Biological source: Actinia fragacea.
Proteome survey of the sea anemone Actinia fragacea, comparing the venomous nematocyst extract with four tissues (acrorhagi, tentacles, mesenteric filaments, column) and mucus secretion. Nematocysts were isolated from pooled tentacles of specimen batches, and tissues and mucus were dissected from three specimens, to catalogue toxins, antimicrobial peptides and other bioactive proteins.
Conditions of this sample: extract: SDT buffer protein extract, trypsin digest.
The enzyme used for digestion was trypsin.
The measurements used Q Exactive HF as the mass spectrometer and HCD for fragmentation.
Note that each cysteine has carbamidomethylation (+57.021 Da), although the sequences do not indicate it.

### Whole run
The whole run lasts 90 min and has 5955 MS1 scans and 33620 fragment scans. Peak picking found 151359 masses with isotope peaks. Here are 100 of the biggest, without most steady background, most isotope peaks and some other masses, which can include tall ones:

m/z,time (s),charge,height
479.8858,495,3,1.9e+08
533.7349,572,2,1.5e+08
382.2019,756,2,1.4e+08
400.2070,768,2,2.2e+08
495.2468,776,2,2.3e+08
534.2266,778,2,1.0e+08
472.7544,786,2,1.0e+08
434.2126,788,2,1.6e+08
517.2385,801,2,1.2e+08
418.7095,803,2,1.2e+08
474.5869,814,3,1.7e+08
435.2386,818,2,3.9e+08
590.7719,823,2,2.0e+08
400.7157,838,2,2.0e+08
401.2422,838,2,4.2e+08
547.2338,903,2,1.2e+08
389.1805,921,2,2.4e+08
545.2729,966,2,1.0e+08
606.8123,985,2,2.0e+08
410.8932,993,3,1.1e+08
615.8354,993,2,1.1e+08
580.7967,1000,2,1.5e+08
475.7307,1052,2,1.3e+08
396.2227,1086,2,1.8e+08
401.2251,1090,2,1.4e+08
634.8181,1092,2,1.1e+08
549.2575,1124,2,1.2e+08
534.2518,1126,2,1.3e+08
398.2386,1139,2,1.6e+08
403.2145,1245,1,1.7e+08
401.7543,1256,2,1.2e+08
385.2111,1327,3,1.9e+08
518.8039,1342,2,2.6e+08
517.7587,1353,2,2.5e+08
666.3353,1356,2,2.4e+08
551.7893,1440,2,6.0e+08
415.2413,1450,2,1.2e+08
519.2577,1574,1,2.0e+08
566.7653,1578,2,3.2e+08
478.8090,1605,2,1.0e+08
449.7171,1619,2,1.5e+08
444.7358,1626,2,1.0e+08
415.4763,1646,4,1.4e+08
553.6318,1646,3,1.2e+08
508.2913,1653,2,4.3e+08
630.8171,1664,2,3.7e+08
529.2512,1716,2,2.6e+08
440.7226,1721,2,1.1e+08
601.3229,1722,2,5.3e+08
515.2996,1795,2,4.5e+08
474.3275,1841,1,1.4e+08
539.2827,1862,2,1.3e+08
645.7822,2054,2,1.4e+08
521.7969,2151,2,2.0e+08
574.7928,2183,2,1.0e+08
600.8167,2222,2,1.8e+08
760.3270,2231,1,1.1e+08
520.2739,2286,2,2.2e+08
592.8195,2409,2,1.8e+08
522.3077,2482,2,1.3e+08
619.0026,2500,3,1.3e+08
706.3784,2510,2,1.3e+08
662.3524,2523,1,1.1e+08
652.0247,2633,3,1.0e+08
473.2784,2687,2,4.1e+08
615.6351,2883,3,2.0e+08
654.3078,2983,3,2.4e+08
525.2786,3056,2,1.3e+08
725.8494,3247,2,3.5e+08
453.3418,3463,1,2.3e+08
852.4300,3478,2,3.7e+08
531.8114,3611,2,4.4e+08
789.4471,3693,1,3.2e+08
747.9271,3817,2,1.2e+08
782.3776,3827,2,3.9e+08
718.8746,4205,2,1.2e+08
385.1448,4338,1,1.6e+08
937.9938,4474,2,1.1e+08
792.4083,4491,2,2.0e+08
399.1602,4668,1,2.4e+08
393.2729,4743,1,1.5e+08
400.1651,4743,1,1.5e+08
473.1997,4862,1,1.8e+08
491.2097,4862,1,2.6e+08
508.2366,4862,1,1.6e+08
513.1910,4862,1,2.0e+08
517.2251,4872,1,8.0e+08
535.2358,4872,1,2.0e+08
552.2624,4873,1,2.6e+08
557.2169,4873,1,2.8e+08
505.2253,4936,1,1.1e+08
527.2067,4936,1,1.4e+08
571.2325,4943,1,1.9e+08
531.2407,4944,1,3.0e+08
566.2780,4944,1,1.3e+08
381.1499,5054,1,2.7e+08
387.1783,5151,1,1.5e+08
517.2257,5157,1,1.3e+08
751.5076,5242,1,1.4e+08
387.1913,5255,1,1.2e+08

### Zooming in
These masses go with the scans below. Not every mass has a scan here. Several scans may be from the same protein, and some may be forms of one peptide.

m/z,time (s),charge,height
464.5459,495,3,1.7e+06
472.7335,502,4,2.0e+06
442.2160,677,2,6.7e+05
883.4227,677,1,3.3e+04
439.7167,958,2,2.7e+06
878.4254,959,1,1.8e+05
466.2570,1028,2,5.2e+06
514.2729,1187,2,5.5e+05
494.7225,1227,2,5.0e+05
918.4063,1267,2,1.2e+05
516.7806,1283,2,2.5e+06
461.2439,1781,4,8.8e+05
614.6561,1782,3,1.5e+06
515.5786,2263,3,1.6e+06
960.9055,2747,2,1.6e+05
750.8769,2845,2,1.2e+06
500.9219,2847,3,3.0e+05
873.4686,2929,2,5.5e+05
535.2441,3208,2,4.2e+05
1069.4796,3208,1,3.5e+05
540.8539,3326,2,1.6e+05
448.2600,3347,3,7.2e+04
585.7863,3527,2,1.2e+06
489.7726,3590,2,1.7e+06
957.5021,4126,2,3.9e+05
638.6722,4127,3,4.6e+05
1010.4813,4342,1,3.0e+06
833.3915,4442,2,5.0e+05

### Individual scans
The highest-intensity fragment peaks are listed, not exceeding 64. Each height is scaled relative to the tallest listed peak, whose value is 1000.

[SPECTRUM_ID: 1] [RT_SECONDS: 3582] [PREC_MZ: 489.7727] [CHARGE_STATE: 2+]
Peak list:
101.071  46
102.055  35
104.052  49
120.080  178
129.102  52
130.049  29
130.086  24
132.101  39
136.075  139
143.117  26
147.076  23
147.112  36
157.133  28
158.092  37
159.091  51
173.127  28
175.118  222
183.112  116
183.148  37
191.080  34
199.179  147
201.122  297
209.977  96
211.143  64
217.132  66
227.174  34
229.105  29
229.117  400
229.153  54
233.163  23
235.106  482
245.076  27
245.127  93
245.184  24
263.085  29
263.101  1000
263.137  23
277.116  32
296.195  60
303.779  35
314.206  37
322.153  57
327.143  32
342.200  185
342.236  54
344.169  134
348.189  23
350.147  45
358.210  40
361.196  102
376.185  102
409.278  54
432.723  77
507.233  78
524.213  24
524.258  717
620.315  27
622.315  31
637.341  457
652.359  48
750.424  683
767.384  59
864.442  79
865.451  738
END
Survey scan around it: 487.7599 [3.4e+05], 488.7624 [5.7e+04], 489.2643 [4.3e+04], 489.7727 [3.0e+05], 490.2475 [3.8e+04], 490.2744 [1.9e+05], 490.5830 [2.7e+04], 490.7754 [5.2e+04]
Peak labels: y(1) +R 175.12, y(2) +W 361.20, y(3) +Y 524.26, y(4) +I 637.34, y(5) +L 750.42, y(6) +D 865.45, b(2) +ID 229.12, b(3) +L 342.20, y(1)-NH3 158.09, y(2)-NH3 344.17, y(3)-NH3 507.23, y(4)-NH3 620.32, a(2) 201.12, a(3) 314.21, internal LI-CO 199.18, internal LI 227.17, internal YW-CO 322.15, internal YW 350.15, Imm-Y 136.08, Imm-W 159.09
Interpretation: IDLIYWR
Assignment confidence: very strong, 99%

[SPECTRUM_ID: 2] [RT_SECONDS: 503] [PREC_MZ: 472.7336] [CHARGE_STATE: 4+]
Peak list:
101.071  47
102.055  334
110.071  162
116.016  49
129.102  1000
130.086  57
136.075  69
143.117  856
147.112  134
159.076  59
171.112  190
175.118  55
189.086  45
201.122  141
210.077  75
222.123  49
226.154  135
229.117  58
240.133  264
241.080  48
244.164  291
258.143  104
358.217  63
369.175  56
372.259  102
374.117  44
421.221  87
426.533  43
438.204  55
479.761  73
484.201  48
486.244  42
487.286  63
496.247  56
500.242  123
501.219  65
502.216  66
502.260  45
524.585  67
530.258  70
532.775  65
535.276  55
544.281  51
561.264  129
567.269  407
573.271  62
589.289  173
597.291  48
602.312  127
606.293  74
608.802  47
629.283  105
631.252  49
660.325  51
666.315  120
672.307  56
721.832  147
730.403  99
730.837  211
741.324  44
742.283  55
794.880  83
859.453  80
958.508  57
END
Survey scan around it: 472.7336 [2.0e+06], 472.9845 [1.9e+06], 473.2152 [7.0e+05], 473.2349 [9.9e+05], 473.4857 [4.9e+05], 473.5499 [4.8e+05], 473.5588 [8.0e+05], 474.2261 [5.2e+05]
Peak labels: y(1) +K 147.11, y(2) +P 244.16, y(3) +K 372.26, y(4) +D 487.29, y(5) +D 602.31, y(6) +K 730.40, y(7) +E 859.45, y(8) +V 958.51, y(8)²⁺ 479.76, y(9)²⁺ +E 544.28, y(10)²⁺ +E 608.80, y(11)²⁺ +D 666.32, y(12)²⁺ +E 730.84, y(13)²⁺ +K 794.88, y(13)³⁺ 530.26, y(14)³⁺ +E 573.27, y(15)³⁺ +V 606.29, b(2) +AV 171.11, y(1)-H2O 129.10, y(1)-NH3 130.09, y(2)-H2O 226.15, y(7)-H2O²⁺ 421.22, y(9)-H2O²⁺ 535.28, y(12)-H2O²⁺ 721.83, a(2) 143.12, internal VE-CO 201.12, internal VE 229.12, internal EK-H2O 240.13, internal EK 258.14, internal EDE 374.12, Imm-E 102.06
Interpretation: AVEKEDEEVEKDDKPK
Assignment confidence: very strong, 99%

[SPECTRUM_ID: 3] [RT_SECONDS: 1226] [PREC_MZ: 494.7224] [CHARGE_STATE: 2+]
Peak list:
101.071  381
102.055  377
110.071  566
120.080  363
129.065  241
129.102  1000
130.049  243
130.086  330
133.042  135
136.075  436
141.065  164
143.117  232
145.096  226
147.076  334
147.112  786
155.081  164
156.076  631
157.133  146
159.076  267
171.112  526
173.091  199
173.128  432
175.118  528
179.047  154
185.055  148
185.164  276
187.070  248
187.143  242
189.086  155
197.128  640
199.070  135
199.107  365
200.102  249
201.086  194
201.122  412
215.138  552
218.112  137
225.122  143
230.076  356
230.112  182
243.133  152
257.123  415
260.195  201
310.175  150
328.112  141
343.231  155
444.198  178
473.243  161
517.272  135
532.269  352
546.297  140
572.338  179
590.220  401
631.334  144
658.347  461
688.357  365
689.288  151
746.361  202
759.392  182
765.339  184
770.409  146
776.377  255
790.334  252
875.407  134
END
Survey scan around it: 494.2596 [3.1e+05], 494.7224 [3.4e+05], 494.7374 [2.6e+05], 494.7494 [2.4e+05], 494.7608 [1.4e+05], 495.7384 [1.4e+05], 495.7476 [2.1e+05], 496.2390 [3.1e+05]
Peak labels: y(1) +H 156.08, y(2) +T 257.12, y(5) +SMD 590.22, y(6) +V 689.29, y(7) +T 790.33, y(8)²⁺ +P 444.20, b(2) +TP 199.11, a(2) 171.11, Imm-H 110.07
Interpretation: TPTVSMDTH
Assignment confidence: very strong, 99%

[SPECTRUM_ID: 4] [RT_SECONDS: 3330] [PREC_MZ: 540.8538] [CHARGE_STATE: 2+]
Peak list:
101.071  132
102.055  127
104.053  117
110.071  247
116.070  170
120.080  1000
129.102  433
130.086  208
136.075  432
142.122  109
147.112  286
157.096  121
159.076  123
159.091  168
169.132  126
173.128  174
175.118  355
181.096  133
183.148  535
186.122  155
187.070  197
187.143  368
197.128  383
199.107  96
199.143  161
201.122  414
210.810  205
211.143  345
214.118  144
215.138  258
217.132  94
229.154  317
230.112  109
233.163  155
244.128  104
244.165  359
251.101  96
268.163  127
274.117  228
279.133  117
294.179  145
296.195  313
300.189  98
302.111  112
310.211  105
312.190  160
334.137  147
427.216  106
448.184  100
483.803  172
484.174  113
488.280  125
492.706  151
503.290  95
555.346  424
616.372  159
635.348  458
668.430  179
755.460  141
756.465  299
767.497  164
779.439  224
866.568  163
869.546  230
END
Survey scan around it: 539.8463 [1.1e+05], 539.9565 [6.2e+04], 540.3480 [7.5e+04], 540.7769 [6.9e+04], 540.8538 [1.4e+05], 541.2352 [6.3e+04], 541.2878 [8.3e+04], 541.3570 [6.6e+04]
Peak labels: y(1) +K 147.11, y(2) +P 244.17, y(5) +PTI 555.35, y(6) +I 668.43, y(7) +V 767.50, y(8) +V 866.57, b(2) +IT 215.14, y(1)-H2O 129.10, y(1)-NH3 130.09, b(2)-H2O 197.13, b(3)-H2O 296.20, a(2) 187.14, internal IPT-H2O 294.18, internal TVV 300.19, internal VIP 310.21, internal IPT 312.19
Interpretation: ITVVIPTIPK
Assignment confidence: very strong, 99%

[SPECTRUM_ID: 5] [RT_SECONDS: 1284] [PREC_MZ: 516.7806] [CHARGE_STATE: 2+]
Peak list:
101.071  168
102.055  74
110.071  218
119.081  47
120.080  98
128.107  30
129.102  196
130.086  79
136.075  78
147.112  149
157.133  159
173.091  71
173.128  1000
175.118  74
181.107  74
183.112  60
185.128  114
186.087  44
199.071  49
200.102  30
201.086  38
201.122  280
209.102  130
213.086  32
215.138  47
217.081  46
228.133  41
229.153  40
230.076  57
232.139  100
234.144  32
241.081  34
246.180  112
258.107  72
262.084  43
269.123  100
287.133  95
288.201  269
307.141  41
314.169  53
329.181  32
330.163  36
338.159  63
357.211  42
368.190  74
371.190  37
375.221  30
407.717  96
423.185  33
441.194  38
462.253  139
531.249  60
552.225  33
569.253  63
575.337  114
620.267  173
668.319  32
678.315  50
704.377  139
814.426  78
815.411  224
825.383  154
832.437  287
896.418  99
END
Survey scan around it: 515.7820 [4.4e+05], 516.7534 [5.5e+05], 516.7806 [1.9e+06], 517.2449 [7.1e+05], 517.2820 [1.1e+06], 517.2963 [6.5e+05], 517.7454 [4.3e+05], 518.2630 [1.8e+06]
Peak labels: y(1) +K 147.11, y(2) +V 246.18, y(3) +E 375.22, y(4) +S 462.25, y(5) +L 575.34, y(6) +E 704.38, y(7) +Q 832.44, b(2) +TV 201.12, b(3) +Q 329.18, y(1)-H2O 129.10, y(1)-NH3 130.09, y(2)-NH3 229.15, y(3)-H2O 357.21, y(7)-H2O 814.43, y(7)-NH3 815.41, y(7)-H2O²⁺ 407.72, b(2)-H2O 183.11, b(4)-NH3 441.19, a(2) 173.13, internal SE-H2O 199.07, internal SE 217.08, internal VQ 228.13, internal QE 258.11, internal ELS 330.16, internal QEL 371.19, Imm-Q 101.07, Imm-E 102.06
Interpretation: TVQELSEVK
Assignment confidence: very strong, 99%

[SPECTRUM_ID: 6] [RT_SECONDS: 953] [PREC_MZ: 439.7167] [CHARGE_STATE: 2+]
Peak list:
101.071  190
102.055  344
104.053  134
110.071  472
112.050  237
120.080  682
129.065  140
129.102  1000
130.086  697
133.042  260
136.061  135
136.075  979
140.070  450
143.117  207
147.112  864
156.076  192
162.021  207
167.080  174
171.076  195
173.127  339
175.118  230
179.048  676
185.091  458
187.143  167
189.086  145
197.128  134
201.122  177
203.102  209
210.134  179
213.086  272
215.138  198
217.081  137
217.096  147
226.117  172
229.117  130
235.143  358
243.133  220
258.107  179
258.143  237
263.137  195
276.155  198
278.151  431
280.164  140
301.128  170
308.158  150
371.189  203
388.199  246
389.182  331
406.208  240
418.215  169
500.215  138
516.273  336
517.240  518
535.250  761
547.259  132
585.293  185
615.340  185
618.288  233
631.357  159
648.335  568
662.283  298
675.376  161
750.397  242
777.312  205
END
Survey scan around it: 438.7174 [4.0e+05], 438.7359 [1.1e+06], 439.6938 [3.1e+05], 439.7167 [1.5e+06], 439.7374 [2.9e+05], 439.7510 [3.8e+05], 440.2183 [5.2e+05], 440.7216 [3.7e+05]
Peak labels: y(1) +K 147.11, y(2) +M 278.15, y(3) +Q 406.21, y(4) +E 535.25, y(5) +L 648.34, y(1)-H2O 129.10, y(1)-NH3 130.09, y(3)-H2O 388.20, y(3)-NH3 389.18, y(4)-H2O 517.24, b(2)-H2O 213.09, a(1) 102.06, a(2) 203.10, internal LEQ 371.19, Imm-Q 101.07, Imm-M 104.05
Interpretation: ETLEQMK
Assignment confidence: strong, 95%

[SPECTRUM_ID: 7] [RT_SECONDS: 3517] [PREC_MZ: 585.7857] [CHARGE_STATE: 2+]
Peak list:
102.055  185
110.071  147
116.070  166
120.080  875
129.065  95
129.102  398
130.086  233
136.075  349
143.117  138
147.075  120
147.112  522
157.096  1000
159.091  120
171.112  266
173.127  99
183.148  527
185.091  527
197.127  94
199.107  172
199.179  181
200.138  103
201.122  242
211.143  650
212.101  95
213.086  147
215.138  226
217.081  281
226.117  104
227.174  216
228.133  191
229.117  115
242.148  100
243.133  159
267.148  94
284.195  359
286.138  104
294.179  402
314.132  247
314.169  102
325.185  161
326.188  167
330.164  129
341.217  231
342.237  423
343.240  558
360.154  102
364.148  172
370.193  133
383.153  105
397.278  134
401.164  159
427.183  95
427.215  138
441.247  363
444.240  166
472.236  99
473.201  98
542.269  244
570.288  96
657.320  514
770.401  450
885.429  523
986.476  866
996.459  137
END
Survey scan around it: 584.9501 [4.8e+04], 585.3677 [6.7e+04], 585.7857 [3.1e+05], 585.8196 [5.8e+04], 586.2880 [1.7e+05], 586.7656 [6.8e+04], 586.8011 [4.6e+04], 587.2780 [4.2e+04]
Peak labels: y(1) +K 147.11, y(2) +F 294.18, y(3) +F 441.25, y(4) +E 570.29, y(5) +S 657.32, y(6) +L 770.40, y(7) +D 885.43, y(8) +T 986.48, y(9)²⁺ +P 542.27, b(2) +SP 185.09, b(3) +T 286.14, b(4) +D 401.16, y(1)-H2O 129.10, y(1)-NH3 130.09, b(4)-H2O 383.15, a(2) 157.10, internal PT-CO 171.11, internal LS-CO 173.13, internal PT 199.11, internal LS 201.12, internal TD 217.08, internal DL 229.12, internal PTD 314.13, internal TDL 330.16, internal SEF 364.15, internal PTDL 427.22, Imm-E 102.06, Imm-F 120.08
Interpretation: SPTDLSEFFK
Assignment confidence: very strong, 99%

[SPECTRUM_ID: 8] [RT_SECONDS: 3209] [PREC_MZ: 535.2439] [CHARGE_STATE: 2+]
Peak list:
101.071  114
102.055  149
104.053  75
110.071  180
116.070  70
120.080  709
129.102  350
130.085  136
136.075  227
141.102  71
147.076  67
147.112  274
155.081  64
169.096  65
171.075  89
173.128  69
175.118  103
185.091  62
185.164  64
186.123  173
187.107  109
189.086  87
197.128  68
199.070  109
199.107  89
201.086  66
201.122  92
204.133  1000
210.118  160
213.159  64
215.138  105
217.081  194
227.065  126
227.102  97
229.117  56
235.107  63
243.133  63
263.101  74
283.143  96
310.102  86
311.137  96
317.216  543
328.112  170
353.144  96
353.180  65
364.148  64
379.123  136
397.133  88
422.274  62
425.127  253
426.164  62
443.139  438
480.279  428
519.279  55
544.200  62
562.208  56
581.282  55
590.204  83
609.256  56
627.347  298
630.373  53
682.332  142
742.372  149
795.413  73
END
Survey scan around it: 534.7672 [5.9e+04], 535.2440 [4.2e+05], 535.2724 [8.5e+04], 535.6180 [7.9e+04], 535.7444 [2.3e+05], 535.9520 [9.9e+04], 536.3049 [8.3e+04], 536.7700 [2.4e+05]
Peak labels: y(1) +K 147.11, y(2) +G 204.13, y(3) +L 317.22, y(4) +Y 480.28, y(5) +F 627.35, y(6) +D 742.37, b(2) +(pyro)-QD 227.07, b(3) +T 328.11, b(4) +D 443.14, b(5) +F 590.20, y(1)-H2O 129.10, y(1)-NH3 130.09, y(2)-H2O 186.12, y(2)-NH3 187.11, b(3)-H2O 310.10, b(4)-H2O 425.13, a(2) 199.07, a(5) 562.21, internal DT-CO 189.09, internal DT 217.08, internal DF-CO 235.11, internal DF 263.10, internal FY-CO 283.14, internal FY 311.14, internal TDF 364.15, internal DFY 426.16, Imm-Q 101.07, Imm-F 120.08, Imm-Y 136.08
Interpretation: (pyro)-QDTDFYLGK
Assignment confidence: very strong, 99%

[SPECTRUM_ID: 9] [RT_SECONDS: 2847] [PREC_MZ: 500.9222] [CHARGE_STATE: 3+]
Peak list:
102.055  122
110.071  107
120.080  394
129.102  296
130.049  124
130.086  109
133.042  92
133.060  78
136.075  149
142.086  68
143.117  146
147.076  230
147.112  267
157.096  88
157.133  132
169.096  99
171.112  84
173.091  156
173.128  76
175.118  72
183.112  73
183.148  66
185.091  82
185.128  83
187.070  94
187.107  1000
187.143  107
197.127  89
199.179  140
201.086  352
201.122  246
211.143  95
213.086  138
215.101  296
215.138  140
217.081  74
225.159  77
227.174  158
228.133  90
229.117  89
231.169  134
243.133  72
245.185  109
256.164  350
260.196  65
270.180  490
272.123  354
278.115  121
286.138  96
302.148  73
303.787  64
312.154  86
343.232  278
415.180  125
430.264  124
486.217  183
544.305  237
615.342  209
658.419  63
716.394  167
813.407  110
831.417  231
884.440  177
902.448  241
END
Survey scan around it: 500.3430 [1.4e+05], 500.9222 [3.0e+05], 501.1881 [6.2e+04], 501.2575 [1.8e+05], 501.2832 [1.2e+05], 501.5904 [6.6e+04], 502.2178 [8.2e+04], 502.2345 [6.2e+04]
Peak labels: y(1) +K 147.11, y(3) +PV 343.23, y(4) +S 430.26, y(5) +N 544.31, y(6) +A 615.34, y(7) +T 716.39, y(8) +D 831.42, y(9) +A 902.45, b(2) +DV 215.10, b(3) +A 286.14, b(4) +E 415.18, b(5) +A 486.22, y(1)-H2O 129.10, y(1)-NH3 130.09, y(8)-H2O 813.41, y(9)-H2O 884.44, a(2) 187.11, internal AIA 256.16, internal AEA 272.12, Imm-E 102.06
Interpretation: DVAEAIADTANSPVK
Assignment confidence: very strong, 99%

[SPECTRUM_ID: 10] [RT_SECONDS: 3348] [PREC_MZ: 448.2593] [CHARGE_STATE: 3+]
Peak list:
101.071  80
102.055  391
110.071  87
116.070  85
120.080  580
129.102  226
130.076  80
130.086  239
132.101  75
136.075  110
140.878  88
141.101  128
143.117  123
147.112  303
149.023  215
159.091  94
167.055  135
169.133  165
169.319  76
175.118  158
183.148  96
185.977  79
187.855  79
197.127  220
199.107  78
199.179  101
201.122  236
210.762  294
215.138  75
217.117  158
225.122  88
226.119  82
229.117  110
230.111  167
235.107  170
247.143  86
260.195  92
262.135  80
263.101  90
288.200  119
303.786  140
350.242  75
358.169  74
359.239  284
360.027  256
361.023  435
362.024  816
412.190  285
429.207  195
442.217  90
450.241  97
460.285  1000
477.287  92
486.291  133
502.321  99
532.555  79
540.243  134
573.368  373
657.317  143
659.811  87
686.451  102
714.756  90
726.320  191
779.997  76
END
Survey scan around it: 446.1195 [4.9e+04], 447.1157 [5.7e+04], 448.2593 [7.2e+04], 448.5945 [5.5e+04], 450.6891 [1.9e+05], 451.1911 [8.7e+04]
Peak labels: y(1) +R 175.12, y(2) +L 288.20, y(3) +A 359.24, y(4) +T 460.29, y(5) +L 573.37, y(6) +I 686.45, b(2) +TQ 230.11, b(3) +Q 358.17, b(4) +A 429.21, b(6) +VE 657.32, Imm-Q 101.07, Imm-E 102.06
Interpretation: TQQAVEILTALR
Assignment confidence: very strong, 99%

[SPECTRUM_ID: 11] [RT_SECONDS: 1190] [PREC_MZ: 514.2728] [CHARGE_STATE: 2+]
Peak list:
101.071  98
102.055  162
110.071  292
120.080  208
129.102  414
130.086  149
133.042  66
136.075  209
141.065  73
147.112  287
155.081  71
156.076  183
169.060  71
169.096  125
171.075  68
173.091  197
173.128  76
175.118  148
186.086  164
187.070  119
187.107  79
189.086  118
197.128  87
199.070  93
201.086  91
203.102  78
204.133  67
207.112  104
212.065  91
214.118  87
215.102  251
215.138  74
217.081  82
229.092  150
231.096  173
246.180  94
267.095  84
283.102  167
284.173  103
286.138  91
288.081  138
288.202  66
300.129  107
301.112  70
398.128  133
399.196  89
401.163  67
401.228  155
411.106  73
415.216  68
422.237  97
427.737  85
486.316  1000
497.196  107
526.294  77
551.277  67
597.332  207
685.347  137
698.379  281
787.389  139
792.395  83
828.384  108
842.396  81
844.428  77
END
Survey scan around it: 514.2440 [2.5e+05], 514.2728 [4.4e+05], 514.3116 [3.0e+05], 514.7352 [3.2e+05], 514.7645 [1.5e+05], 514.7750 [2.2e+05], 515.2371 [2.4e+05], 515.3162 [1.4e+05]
Peak labels: y(1) +K 147.11, y(2) +H 284.17, y(4) +EL 526.29, y(5) +A 597.33, y(6) +T 698.38, b(2) +ES 217.08, y(1)-H2O 129.10, y(1)-NH3 130.09, b(2)-H2O 199.07, a(1) 102.06, a(2) 189.09, internal LTAE 415.22, Imm-H 110.07
Interpretation: ESLTAELHK
Assignment confidence: strong, 95%

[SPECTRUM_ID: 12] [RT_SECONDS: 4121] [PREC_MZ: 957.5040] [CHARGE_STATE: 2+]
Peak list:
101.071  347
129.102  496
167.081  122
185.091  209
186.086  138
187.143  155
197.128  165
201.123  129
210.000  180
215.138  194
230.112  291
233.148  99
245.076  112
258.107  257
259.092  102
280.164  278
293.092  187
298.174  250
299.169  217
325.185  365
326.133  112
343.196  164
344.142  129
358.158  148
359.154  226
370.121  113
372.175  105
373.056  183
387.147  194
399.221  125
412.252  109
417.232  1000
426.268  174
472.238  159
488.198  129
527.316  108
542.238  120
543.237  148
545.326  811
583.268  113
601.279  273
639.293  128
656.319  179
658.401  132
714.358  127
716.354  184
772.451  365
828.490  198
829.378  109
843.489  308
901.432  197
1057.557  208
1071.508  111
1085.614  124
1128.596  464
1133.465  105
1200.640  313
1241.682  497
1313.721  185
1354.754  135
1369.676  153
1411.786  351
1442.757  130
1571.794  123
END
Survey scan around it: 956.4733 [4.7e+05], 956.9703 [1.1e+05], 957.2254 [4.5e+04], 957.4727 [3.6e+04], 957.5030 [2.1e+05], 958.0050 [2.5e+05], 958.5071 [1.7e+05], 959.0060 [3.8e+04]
Peak labels: y(2) +LT 233.15, y(4) +PS 417.23, y(5) +K 545.33, y(7) +NL 772.45, y(8) +A 843.49, y(10) +EL 1085.61, y(11) +D 1200.64, y(12) +L 1313.72, y(13) +E 1442.76, y(14) +E 1571.79, b(2) +LT 215.14, b(3) +Q 343.20, b(4) +E 472.24, b(5) +E 601.28, b(6) +L 714.36, b(9) +DEL 1071.51, b(12) +ANL 1369.68, y(4)-H2O 399.22, y(5)-H2O 527.32, b(2)-H2O 197.13, b(3)-H2O 325.19, b(5)-H2O 583.27, a(2) 187.14, internal PS-H2O 167.08, internal PS 185.09, internal AN 186.09, internal SL 201.12, internal TQ 230.11, internal DE 245.08, internal QE 258.11, internal EE 259.09, internal PSL-H2O 280.16, internal PSL 298.17, internal LAN 299.17, internal ELD 358.16, internal TQE 359.15, internal EEL 372.18, internal QEE 387.15, internal LANL 412.25, internal LKPS 426.27, internal TQEE 488.20, Imm-Q 101.07
Interpretation: LTQEELDELANLKPSLT
Assignment confidence: very strong, 99%

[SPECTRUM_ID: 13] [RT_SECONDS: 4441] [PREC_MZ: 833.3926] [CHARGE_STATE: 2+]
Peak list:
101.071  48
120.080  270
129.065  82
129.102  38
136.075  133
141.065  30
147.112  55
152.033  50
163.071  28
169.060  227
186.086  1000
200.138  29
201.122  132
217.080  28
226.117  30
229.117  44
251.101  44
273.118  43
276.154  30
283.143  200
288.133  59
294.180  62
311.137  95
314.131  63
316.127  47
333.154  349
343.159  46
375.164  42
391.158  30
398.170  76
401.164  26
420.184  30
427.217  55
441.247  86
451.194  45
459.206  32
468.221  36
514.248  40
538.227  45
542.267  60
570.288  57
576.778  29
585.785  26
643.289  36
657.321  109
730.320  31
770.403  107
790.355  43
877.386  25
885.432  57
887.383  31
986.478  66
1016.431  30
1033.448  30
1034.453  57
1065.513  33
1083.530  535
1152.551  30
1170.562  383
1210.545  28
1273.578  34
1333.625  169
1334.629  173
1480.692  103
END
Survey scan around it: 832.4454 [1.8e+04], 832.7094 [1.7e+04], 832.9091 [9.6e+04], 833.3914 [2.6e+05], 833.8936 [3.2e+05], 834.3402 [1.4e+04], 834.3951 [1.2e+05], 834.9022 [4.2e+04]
Against scan 7, the neutral mass is about 495.21 Da heavier. Recurring here: scan 7's y(2), y(3), y(4), y(5), y(6), y(7), y(8) and y(9)²⁺.
Peak labels: y(1) +K 147.11, y(2) +F 294.18, y(3) +F 441.25, y(4) +E 570.29, y(5) +S 657.32, y(6) +L 770.40, y(7) +D 885.43, y(8) +T 986.48, y(9) +P 1083.53, y(9)²⁺ 542.27, y(10) +S 1170.56, y(10)²⁺ 585.79, y(11) +Y 1333.63, y(12) +F 1480.69, b(2) +GQ 186.09, b(3) +F 333.15, y(1)-H2O 129.10, y(9)-H2O 1065.51, y(10)-H2O 1152.55, y(10)-H2O²⁺ 576.78, b(2)-NH3 169.06, b(3)-NH3 316.13, internal LS 201.12, internal TD 217.08, internal DL 229.12, internal YS 251.10, internal FY-CO 283.14, internal FY 311.14, internal PTD 314.13, internal FYS 398.17, internal SPTD 401.16, internal PTDL 427.22, internal PTDLS 514.25, internal PTDLSE 643.29, Imm-Q 101.07, Imm-F 120.08, Imm-Y 136.08, y(11)+i 1334.63
Interpretation: GQFYSPTDLSEFFK
Assignment confidence: very strong, 99%

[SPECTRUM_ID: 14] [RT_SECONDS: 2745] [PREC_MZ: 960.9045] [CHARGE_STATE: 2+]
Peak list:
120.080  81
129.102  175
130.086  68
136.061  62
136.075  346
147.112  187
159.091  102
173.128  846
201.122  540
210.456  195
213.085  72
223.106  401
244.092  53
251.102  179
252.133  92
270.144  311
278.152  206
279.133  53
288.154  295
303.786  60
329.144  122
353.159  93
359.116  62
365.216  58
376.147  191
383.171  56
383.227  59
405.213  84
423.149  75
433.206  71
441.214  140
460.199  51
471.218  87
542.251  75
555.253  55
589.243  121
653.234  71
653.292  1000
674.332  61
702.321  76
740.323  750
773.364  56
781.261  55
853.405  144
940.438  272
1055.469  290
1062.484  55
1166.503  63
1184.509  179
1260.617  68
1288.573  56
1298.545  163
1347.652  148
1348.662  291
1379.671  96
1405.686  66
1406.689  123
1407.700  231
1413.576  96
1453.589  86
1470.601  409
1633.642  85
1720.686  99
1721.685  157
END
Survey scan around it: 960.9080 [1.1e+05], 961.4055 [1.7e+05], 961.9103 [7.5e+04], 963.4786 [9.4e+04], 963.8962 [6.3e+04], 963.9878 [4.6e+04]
Peak labels: y(1) +K 147.11, y(2) +M 278.15, y(3) +Y 441.21, y(5) +PD 653.29, y(6) +S 740.32, y(7) +L 853.41, y(8) +S 940.44, y(9) +D 1055.47, y(10) +E 1184.51, y(11) +N 1298.55, y(12) +D 1413.58, y(13) +G 1470.60, y(15) +SY 1720.69, b(2) +SI 201.12, b(3) +S 288.15, y(1)-H2O 129.10, y(1)-NH3 130.09, y(10)-H2O 1166.50, b(3)-H2O 270.14, b(4)-H2O 433.21, a(2) 173.13, internal PD 213.09, internal SY-CO 223.11, internal NE 244.09, internal SY 251.10, internal DNE 359.12, internal PDY 376.15, internal SYGD 423.15, Imm-Y 136.08, y(15)+i 1721.69
Interpretation: SISYGDNEDSLSPDYMK
Assignment confidence: very strong, 99%

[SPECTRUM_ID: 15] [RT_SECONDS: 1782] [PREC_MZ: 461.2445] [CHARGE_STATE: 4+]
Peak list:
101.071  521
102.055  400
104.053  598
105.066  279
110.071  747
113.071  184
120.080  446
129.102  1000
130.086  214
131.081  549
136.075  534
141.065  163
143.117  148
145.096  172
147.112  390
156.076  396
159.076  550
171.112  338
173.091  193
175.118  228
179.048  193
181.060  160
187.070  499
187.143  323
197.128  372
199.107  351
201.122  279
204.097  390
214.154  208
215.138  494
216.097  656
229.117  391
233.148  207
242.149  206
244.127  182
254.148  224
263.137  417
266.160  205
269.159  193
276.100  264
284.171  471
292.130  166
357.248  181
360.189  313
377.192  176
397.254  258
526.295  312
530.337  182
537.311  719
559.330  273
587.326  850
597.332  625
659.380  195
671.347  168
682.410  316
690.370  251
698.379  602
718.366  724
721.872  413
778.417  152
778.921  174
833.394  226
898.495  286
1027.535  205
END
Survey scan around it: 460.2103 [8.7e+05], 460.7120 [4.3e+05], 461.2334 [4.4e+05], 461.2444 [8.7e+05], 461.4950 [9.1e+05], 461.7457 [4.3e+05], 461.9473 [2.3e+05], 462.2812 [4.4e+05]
Relative to scan 11, this peptide measures about 814.42 Da heavier. Recurring here: scan 11's y(1), y(2), y(4), y(5) and y(6).
Peak labels: y(1) +K 147.11, y(2) +H 284.17, y(3) +L 397.25, y(4) +E 526.30, y(5) +A 597.33, y(6) +T 698.38, y(8) +SL 898.50, y(9) +E 1027.54, y(12)²⁺ +ADK 671.35, y(13)²⁺ +T 721.87, y(14)²⁺ +L 778.42, b(2) +AS 159.08, y(1)-H2O 129.10, y(1)-NH3 130.09, y(2)-H2O 266.16, b(2)-H2O 141.07, a(2) 131.08, Imm-Q 101.07, Imm-E 102.06, Imm-H 110.07, y(14)²⁺+i 778.92
Interpretation: ASQLTADKESLTAELHK
Assignment confidence: very strong, 99%

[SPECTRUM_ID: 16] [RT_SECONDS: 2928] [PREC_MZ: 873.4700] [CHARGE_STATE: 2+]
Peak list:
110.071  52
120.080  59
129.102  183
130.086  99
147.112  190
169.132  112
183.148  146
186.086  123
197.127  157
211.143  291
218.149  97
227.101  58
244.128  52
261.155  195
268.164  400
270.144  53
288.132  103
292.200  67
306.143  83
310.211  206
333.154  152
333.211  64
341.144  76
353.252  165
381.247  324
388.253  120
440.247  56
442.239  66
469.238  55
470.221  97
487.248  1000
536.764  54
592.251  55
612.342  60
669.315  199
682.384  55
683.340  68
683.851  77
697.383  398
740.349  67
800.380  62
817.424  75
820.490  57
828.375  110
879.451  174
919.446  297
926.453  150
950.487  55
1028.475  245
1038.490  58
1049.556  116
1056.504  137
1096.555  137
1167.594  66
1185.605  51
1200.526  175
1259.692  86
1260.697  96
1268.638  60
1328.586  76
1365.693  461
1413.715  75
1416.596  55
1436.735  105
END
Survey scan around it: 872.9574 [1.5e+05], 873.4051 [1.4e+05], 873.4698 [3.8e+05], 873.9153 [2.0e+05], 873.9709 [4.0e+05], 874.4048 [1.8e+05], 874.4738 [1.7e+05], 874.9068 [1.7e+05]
Peak labels: y(1) +K 147.11, y(2) +N 261.16, y(4) +PE 487.25, y(6) +PI 697.38, y(9) +GGD 926.45, y(11) +GI 1096.56, y(12) +A 1167.59, y(13) +T 1268.64, y(14) +P 1365.69, y(15) +A 1436.74, b(2) +LP 211.14, b(3) +V 310.21, b(4) +A 381.25, b(9) 820.49, b(12) +GGD 1049.56, b(14) +PI 1259.69, y(1)-H2O 129.10, y(1)-NH3 130.09, y(2)-NH3 244.13, y(4)-H2O 469.24, y(4)-NH3 470.22, b(3)-H2O 292.20, a(2) 183.15, a(4) 353.25, internal PV-CO 169.13, internal PV 197.13, internal PE 227.10, internal PVA 268.16, internal APT 270.14, internal PEN 341.14, internal PTAGI 440.25, b(14)+i 1260.70
Interpretation: LPVAPTAGIGGDPIPENK
Assignment confidence: very strong, 99%

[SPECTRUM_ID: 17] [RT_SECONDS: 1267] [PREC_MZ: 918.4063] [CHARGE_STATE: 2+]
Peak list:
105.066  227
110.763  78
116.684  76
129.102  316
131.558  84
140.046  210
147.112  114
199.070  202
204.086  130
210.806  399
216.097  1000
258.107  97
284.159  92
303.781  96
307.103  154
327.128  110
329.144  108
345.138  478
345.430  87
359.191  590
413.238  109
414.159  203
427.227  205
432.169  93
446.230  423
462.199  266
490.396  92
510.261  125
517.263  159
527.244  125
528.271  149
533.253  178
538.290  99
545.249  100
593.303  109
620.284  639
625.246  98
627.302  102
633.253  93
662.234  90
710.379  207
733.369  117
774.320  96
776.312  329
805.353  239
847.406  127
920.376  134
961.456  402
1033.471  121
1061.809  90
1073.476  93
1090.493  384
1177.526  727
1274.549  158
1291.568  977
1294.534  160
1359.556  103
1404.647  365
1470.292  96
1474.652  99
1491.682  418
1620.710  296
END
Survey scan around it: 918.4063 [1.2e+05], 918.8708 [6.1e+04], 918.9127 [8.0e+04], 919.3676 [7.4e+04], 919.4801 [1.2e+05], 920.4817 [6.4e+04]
Peak labels: y(1) +K 147.11, y(3) +PD 359.19, y(5) +SS 533.25, y(6) +S 620.28, y(7) +L 733.37, y(8) +N 847.41, y(9) +N 961.46, y(10) +E 1090.49, y(11) +S 1177.53, y(12) +N 1291.57, y(13) +L 1404.65, y(14) +S 1491.68, y(15) +E 1620.71, b(2) +SQ 216.10, b(3) +E 345.14, b(4) +S 432.17, b(5) +L 545.25, y(1)-H2O 129.10, y(10)-NH3 1073.48, y(12)-NH3 1274.55, y(14)-NH3 1474.65, b(2)-NH3 199.07, b(3)-H2O 327.13, b(4)-H2O 414.16, b(5)-H2O 527.24, internal QE 258.11
Interpretation: SQESLNSENNLSSSPDK
Assignment confidence: strong, 90%

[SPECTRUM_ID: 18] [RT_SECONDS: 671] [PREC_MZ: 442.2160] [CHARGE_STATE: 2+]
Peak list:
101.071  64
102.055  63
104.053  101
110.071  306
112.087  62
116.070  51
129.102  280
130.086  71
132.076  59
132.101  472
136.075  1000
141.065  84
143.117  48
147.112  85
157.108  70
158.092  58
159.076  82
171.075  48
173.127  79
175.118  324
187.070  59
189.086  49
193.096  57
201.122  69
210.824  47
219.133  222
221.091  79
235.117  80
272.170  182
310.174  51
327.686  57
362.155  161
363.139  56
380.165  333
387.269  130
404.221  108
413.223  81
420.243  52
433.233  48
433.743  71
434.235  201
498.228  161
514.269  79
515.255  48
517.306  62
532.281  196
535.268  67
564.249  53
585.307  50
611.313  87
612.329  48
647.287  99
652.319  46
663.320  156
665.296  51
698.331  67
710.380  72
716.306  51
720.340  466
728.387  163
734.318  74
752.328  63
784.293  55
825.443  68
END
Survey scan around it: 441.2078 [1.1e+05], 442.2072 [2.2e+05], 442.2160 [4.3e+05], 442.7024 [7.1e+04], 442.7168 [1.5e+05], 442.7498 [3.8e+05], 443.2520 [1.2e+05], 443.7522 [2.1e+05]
Peak labels: y(1) +L 132.10, y(2) +S 219.13, b(3) +NQH 380.17, b(5) +PS 564.25, b(6) +T 665.30, b(7) +S 752.33, y(2)-H2O 201.12, b(3)-H2O 362.16, b(3)-NH3 363.14, b(6)-H2O 647.29, b(7)-H2O 734.32, Imm-Q 101.07, Imm-H 110.07
Interpretation: NQHPSTSL
Assignment confidence: strong, 95%

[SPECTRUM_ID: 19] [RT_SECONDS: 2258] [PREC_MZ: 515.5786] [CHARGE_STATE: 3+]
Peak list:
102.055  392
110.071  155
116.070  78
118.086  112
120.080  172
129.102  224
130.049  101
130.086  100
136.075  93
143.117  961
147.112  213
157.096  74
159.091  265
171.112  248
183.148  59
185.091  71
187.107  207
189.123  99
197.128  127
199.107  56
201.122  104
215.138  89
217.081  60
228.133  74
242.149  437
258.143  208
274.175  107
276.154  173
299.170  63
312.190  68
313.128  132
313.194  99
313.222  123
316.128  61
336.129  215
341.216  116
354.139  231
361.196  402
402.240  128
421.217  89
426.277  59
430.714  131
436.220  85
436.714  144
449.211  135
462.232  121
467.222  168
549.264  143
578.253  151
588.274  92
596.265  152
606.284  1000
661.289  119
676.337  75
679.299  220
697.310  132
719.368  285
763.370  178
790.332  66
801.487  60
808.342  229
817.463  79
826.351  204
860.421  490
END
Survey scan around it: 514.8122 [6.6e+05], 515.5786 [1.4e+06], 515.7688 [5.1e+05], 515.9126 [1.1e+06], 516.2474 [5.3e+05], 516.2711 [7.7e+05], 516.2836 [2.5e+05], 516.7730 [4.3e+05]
Peak labels: y(1) +K 147.11, y(2) +E 276.15, y(3) +W 462.23, y(4) +S 549.26, y(5) +G 606.28, y(6) +I 719.37, b(2) +ES 217.08, b(3) +H 354.14, b(4) +I 467.22, b(5) +E 596.27, b(6) +T 697.31, b(7) +E 826.35, y(1)-H2O 129.10, y(1)-NH3 130.09, y(2)-H2O 258.14, y(5)-H2O 588.27, b(3)-H2O 336.13, b(4)-H2O 449.21, b(5)-H2O 578.25, b(6)-H2O 679.30, b(7)-H2O 808.34, a(1) 102.06, internal IG-CO 143.12, internal IG 171.11, internal WE 316.13, Imm-H 110.07, Imm-W 159.09
Interpretation: ESHIETEIGSWEK
Assignment confidence: very strong, 99%

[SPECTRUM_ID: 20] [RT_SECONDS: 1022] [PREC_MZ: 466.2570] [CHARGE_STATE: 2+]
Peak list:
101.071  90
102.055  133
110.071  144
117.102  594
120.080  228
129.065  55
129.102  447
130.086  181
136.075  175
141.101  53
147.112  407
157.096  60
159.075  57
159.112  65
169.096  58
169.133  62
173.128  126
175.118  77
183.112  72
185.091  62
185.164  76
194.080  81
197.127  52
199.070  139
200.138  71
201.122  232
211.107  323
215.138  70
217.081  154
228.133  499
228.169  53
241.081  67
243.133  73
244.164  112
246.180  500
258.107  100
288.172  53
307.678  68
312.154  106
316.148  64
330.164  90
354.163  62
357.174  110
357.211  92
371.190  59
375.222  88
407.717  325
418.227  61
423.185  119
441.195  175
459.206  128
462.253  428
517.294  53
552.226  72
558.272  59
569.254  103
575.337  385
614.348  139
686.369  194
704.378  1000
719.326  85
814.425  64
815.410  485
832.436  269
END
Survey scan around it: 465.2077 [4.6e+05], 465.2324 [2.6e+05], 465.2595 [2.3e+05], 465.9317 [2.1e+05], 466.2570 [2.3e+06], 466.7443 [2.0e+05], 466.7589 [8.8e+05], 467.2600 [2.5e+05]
Against scan 5, the neutral mass is about 101.05 Da lighter. The peaks in common include that scan's y(1), y(2), y(3), y(4), y(5), y(6) and y(7). Shifted by that mass: that scan's b(3) to 228.13 (b(2) here).
Peak labels: y(1) +K 147.11, y(2) +V 246.18, y(3) +E 375.22, y(4) +S 462.25, y(5) +L 575.34, y(5)²⁺ 288.17, y(6) +E 704.38, y(7) +Q 832.44, b(2) +VQ 228.13, b(3) +E 357.17, y(1)-H2O 129.10, y(1)-NH3 130.09, y(2)-H2O 228.17, y(3)-H2O 357.21, y(6)-H2O 686.37, y(7)-H2O 814.43, y(7)-NH3 815.41, y(7)-H2O²⁺ 407.72, b(2)-NH3 211.11, a(2) 200.14, internal LS-CO 173.13, internal LS-H2O 183.11, internal SE-H2O 199.07, internal LS 201.12, internal EL-CO 215.14, internal SE 217.08, internal EL 243.13, internal QE 258.11, internal ELS-H2O 312.15, internal SEV 316.15, internal ELS 330.16, internal QEL 371.19, internal ELSE 459.21, Imm-Q 101.07, Imm-E 102.06
Interpretation: VQELSEVK
Assignment confidence: very strong, 99%

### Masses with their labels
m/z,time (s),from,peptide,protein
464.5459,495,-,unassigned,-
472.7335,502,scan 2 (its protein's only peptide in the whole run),AVEKEDEEVEKDDKPK,Pollen-specific leucine-rich repeat extensin-like protein 3 (A0A6P8I5X6) (rests on one peptide)
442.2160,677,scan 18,NQHPSTSL,Large ribosomal subunit protein eL33 (A0A6P8HJL8)
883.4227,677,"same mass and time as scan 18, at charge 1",NQHPSTSL,Large ribosomal subunit protein eL33 (A0A6P8HJL8)
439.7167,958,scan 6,ETLEQMK,Protein LZIC-like (A0A6P8HHN3)
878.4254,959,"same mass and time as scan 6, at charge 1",ETLEQMK,Protein LZIC-like (A0A6P8HHN3)
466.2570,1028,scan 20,VQELSEVK,Ribosome-binding protein 1-like (A0A6P8IH09)
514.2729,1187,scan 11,ESLTAELHK,Ribosome-binding protein 1-like (A0A6P8IH09)
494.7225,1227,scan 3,TPTVSMDTH,Ribosome-binding protein 1-like (A0A6P8IH09)
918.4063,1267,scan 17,SQESLNSENNLSSSPDK,Ribosome-binding protein 1-like (A0A6P8IH09)
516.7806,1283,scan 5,TVQELSEVK,Ribosome-binding protein 1-like (A0A6P8IH09)
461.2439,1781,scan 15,ASQLTADKESLTAELHK,Ribosome-binding protein 1-like (A0A6P8IH09)
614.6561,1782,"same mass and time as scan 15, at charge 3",ASQLTADKESLTAELHK,Ribosome-binding protein 1-like (A0A6P8IH09)
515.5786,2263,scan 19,ESHIETEIGSWEK,Ribosome-binding protein 1-like (A0A6P8IH09)
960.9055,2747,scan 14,SISYGDNEDSLSPDYMK,Tripeptidyl-peptidase 1 (A0A6P8HB33)
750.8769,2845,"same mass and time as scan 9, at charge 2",DVAEAIADTANSPVK,Ribosome-binding protein 1-like (A0A6P8IH09)
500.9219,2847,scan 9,DVAEAIADTANSPVK,Ribosome-binding protein 1-like (A0A6P8IH09)
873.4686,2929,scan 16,LPVAPTAGIGGDPIPENK,EF-hand domain-containing protein 1-like (A0A6P8HRE0)
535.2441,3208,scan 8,(pyro)-QDTDFYLGK,Large ribosomal subunit protein eL33 (A0A6P8HJL8)
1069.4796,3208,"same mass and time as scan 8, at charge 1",(pyro)-QDTDFYLGK,Large ribosomal subunit protein eL33 (A0A6P8HJL8)
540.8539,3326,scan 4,ITVVIPTIPK,Uncharacterized protein LOC116307656 (A0A6P8J2K8)
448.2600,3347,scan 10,TQQAVEILTALR,Protein LZIC-like (A0A6P8HHN3)
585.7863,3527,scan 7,SPTDLSEFFK,Tripeptidyl-peptidase 1 (A0A6P8HB33)
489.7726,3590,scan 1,IDLIYWR,Reticulon-like protein (A0A6P8HLT4)
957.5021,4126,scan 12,LTQEELDELANLKPSLT,EF-hand domain-containing protein 1-like (A0A6P8HRE0)
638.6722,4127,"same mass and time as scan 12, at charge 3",LTQEELDELANLKPSLT,EF-hand domain-containing protein 1-like (A0A6P8HRE0)
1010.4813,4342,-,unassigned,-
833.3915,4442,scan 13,GQFYSPTDLSEFFK,Tripeptidyl-peptidase 1 (A0A6P8HB33)

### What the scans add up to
- Scans 3, 5, 9, 11, 15, 17, 19 and 20: 8 peptides of Ribosome-binding protein 1-like (LOC116301044, A0A6P8IH09, Actinia tenebrosa). These scans cover residues 383-399, 577-585, 829-841, 950-958, 1005-1021 and 1088-1102 of its 1109 residues.
- Scans 6 and 10: 2 peptides of Protein LZIC-like (LOC116291430, A0A6P8HHN3, Actinia tenebrosa). These scans cover residues 48-54 and 128-139 of its 190 residues.
- Scans 7, 13 and 14: 3 peptides of Tripeptidyl-peptidase 1 (LOC116287345, A0A6P8HB33, Actinia tenebrosa). These scans cover residues 247-260 and 336-352 of its 569 residues.
- Scans 8 and 18: 2 peptides of Large ribosomal subunit protein eL33 (LOC116289970, A0A6P8HJL8, Actinia tenebrosa). These scans cover residues 22-29 and 39-47 of its 113 residues.
- Scans 12 and 16: 2 peptides of EF-hand domain-containing protein 1-like (LOC116292135, A0A6P8HRE0, Actinia tenebrosa). These scans cover residues 33-67 of its 567 residues.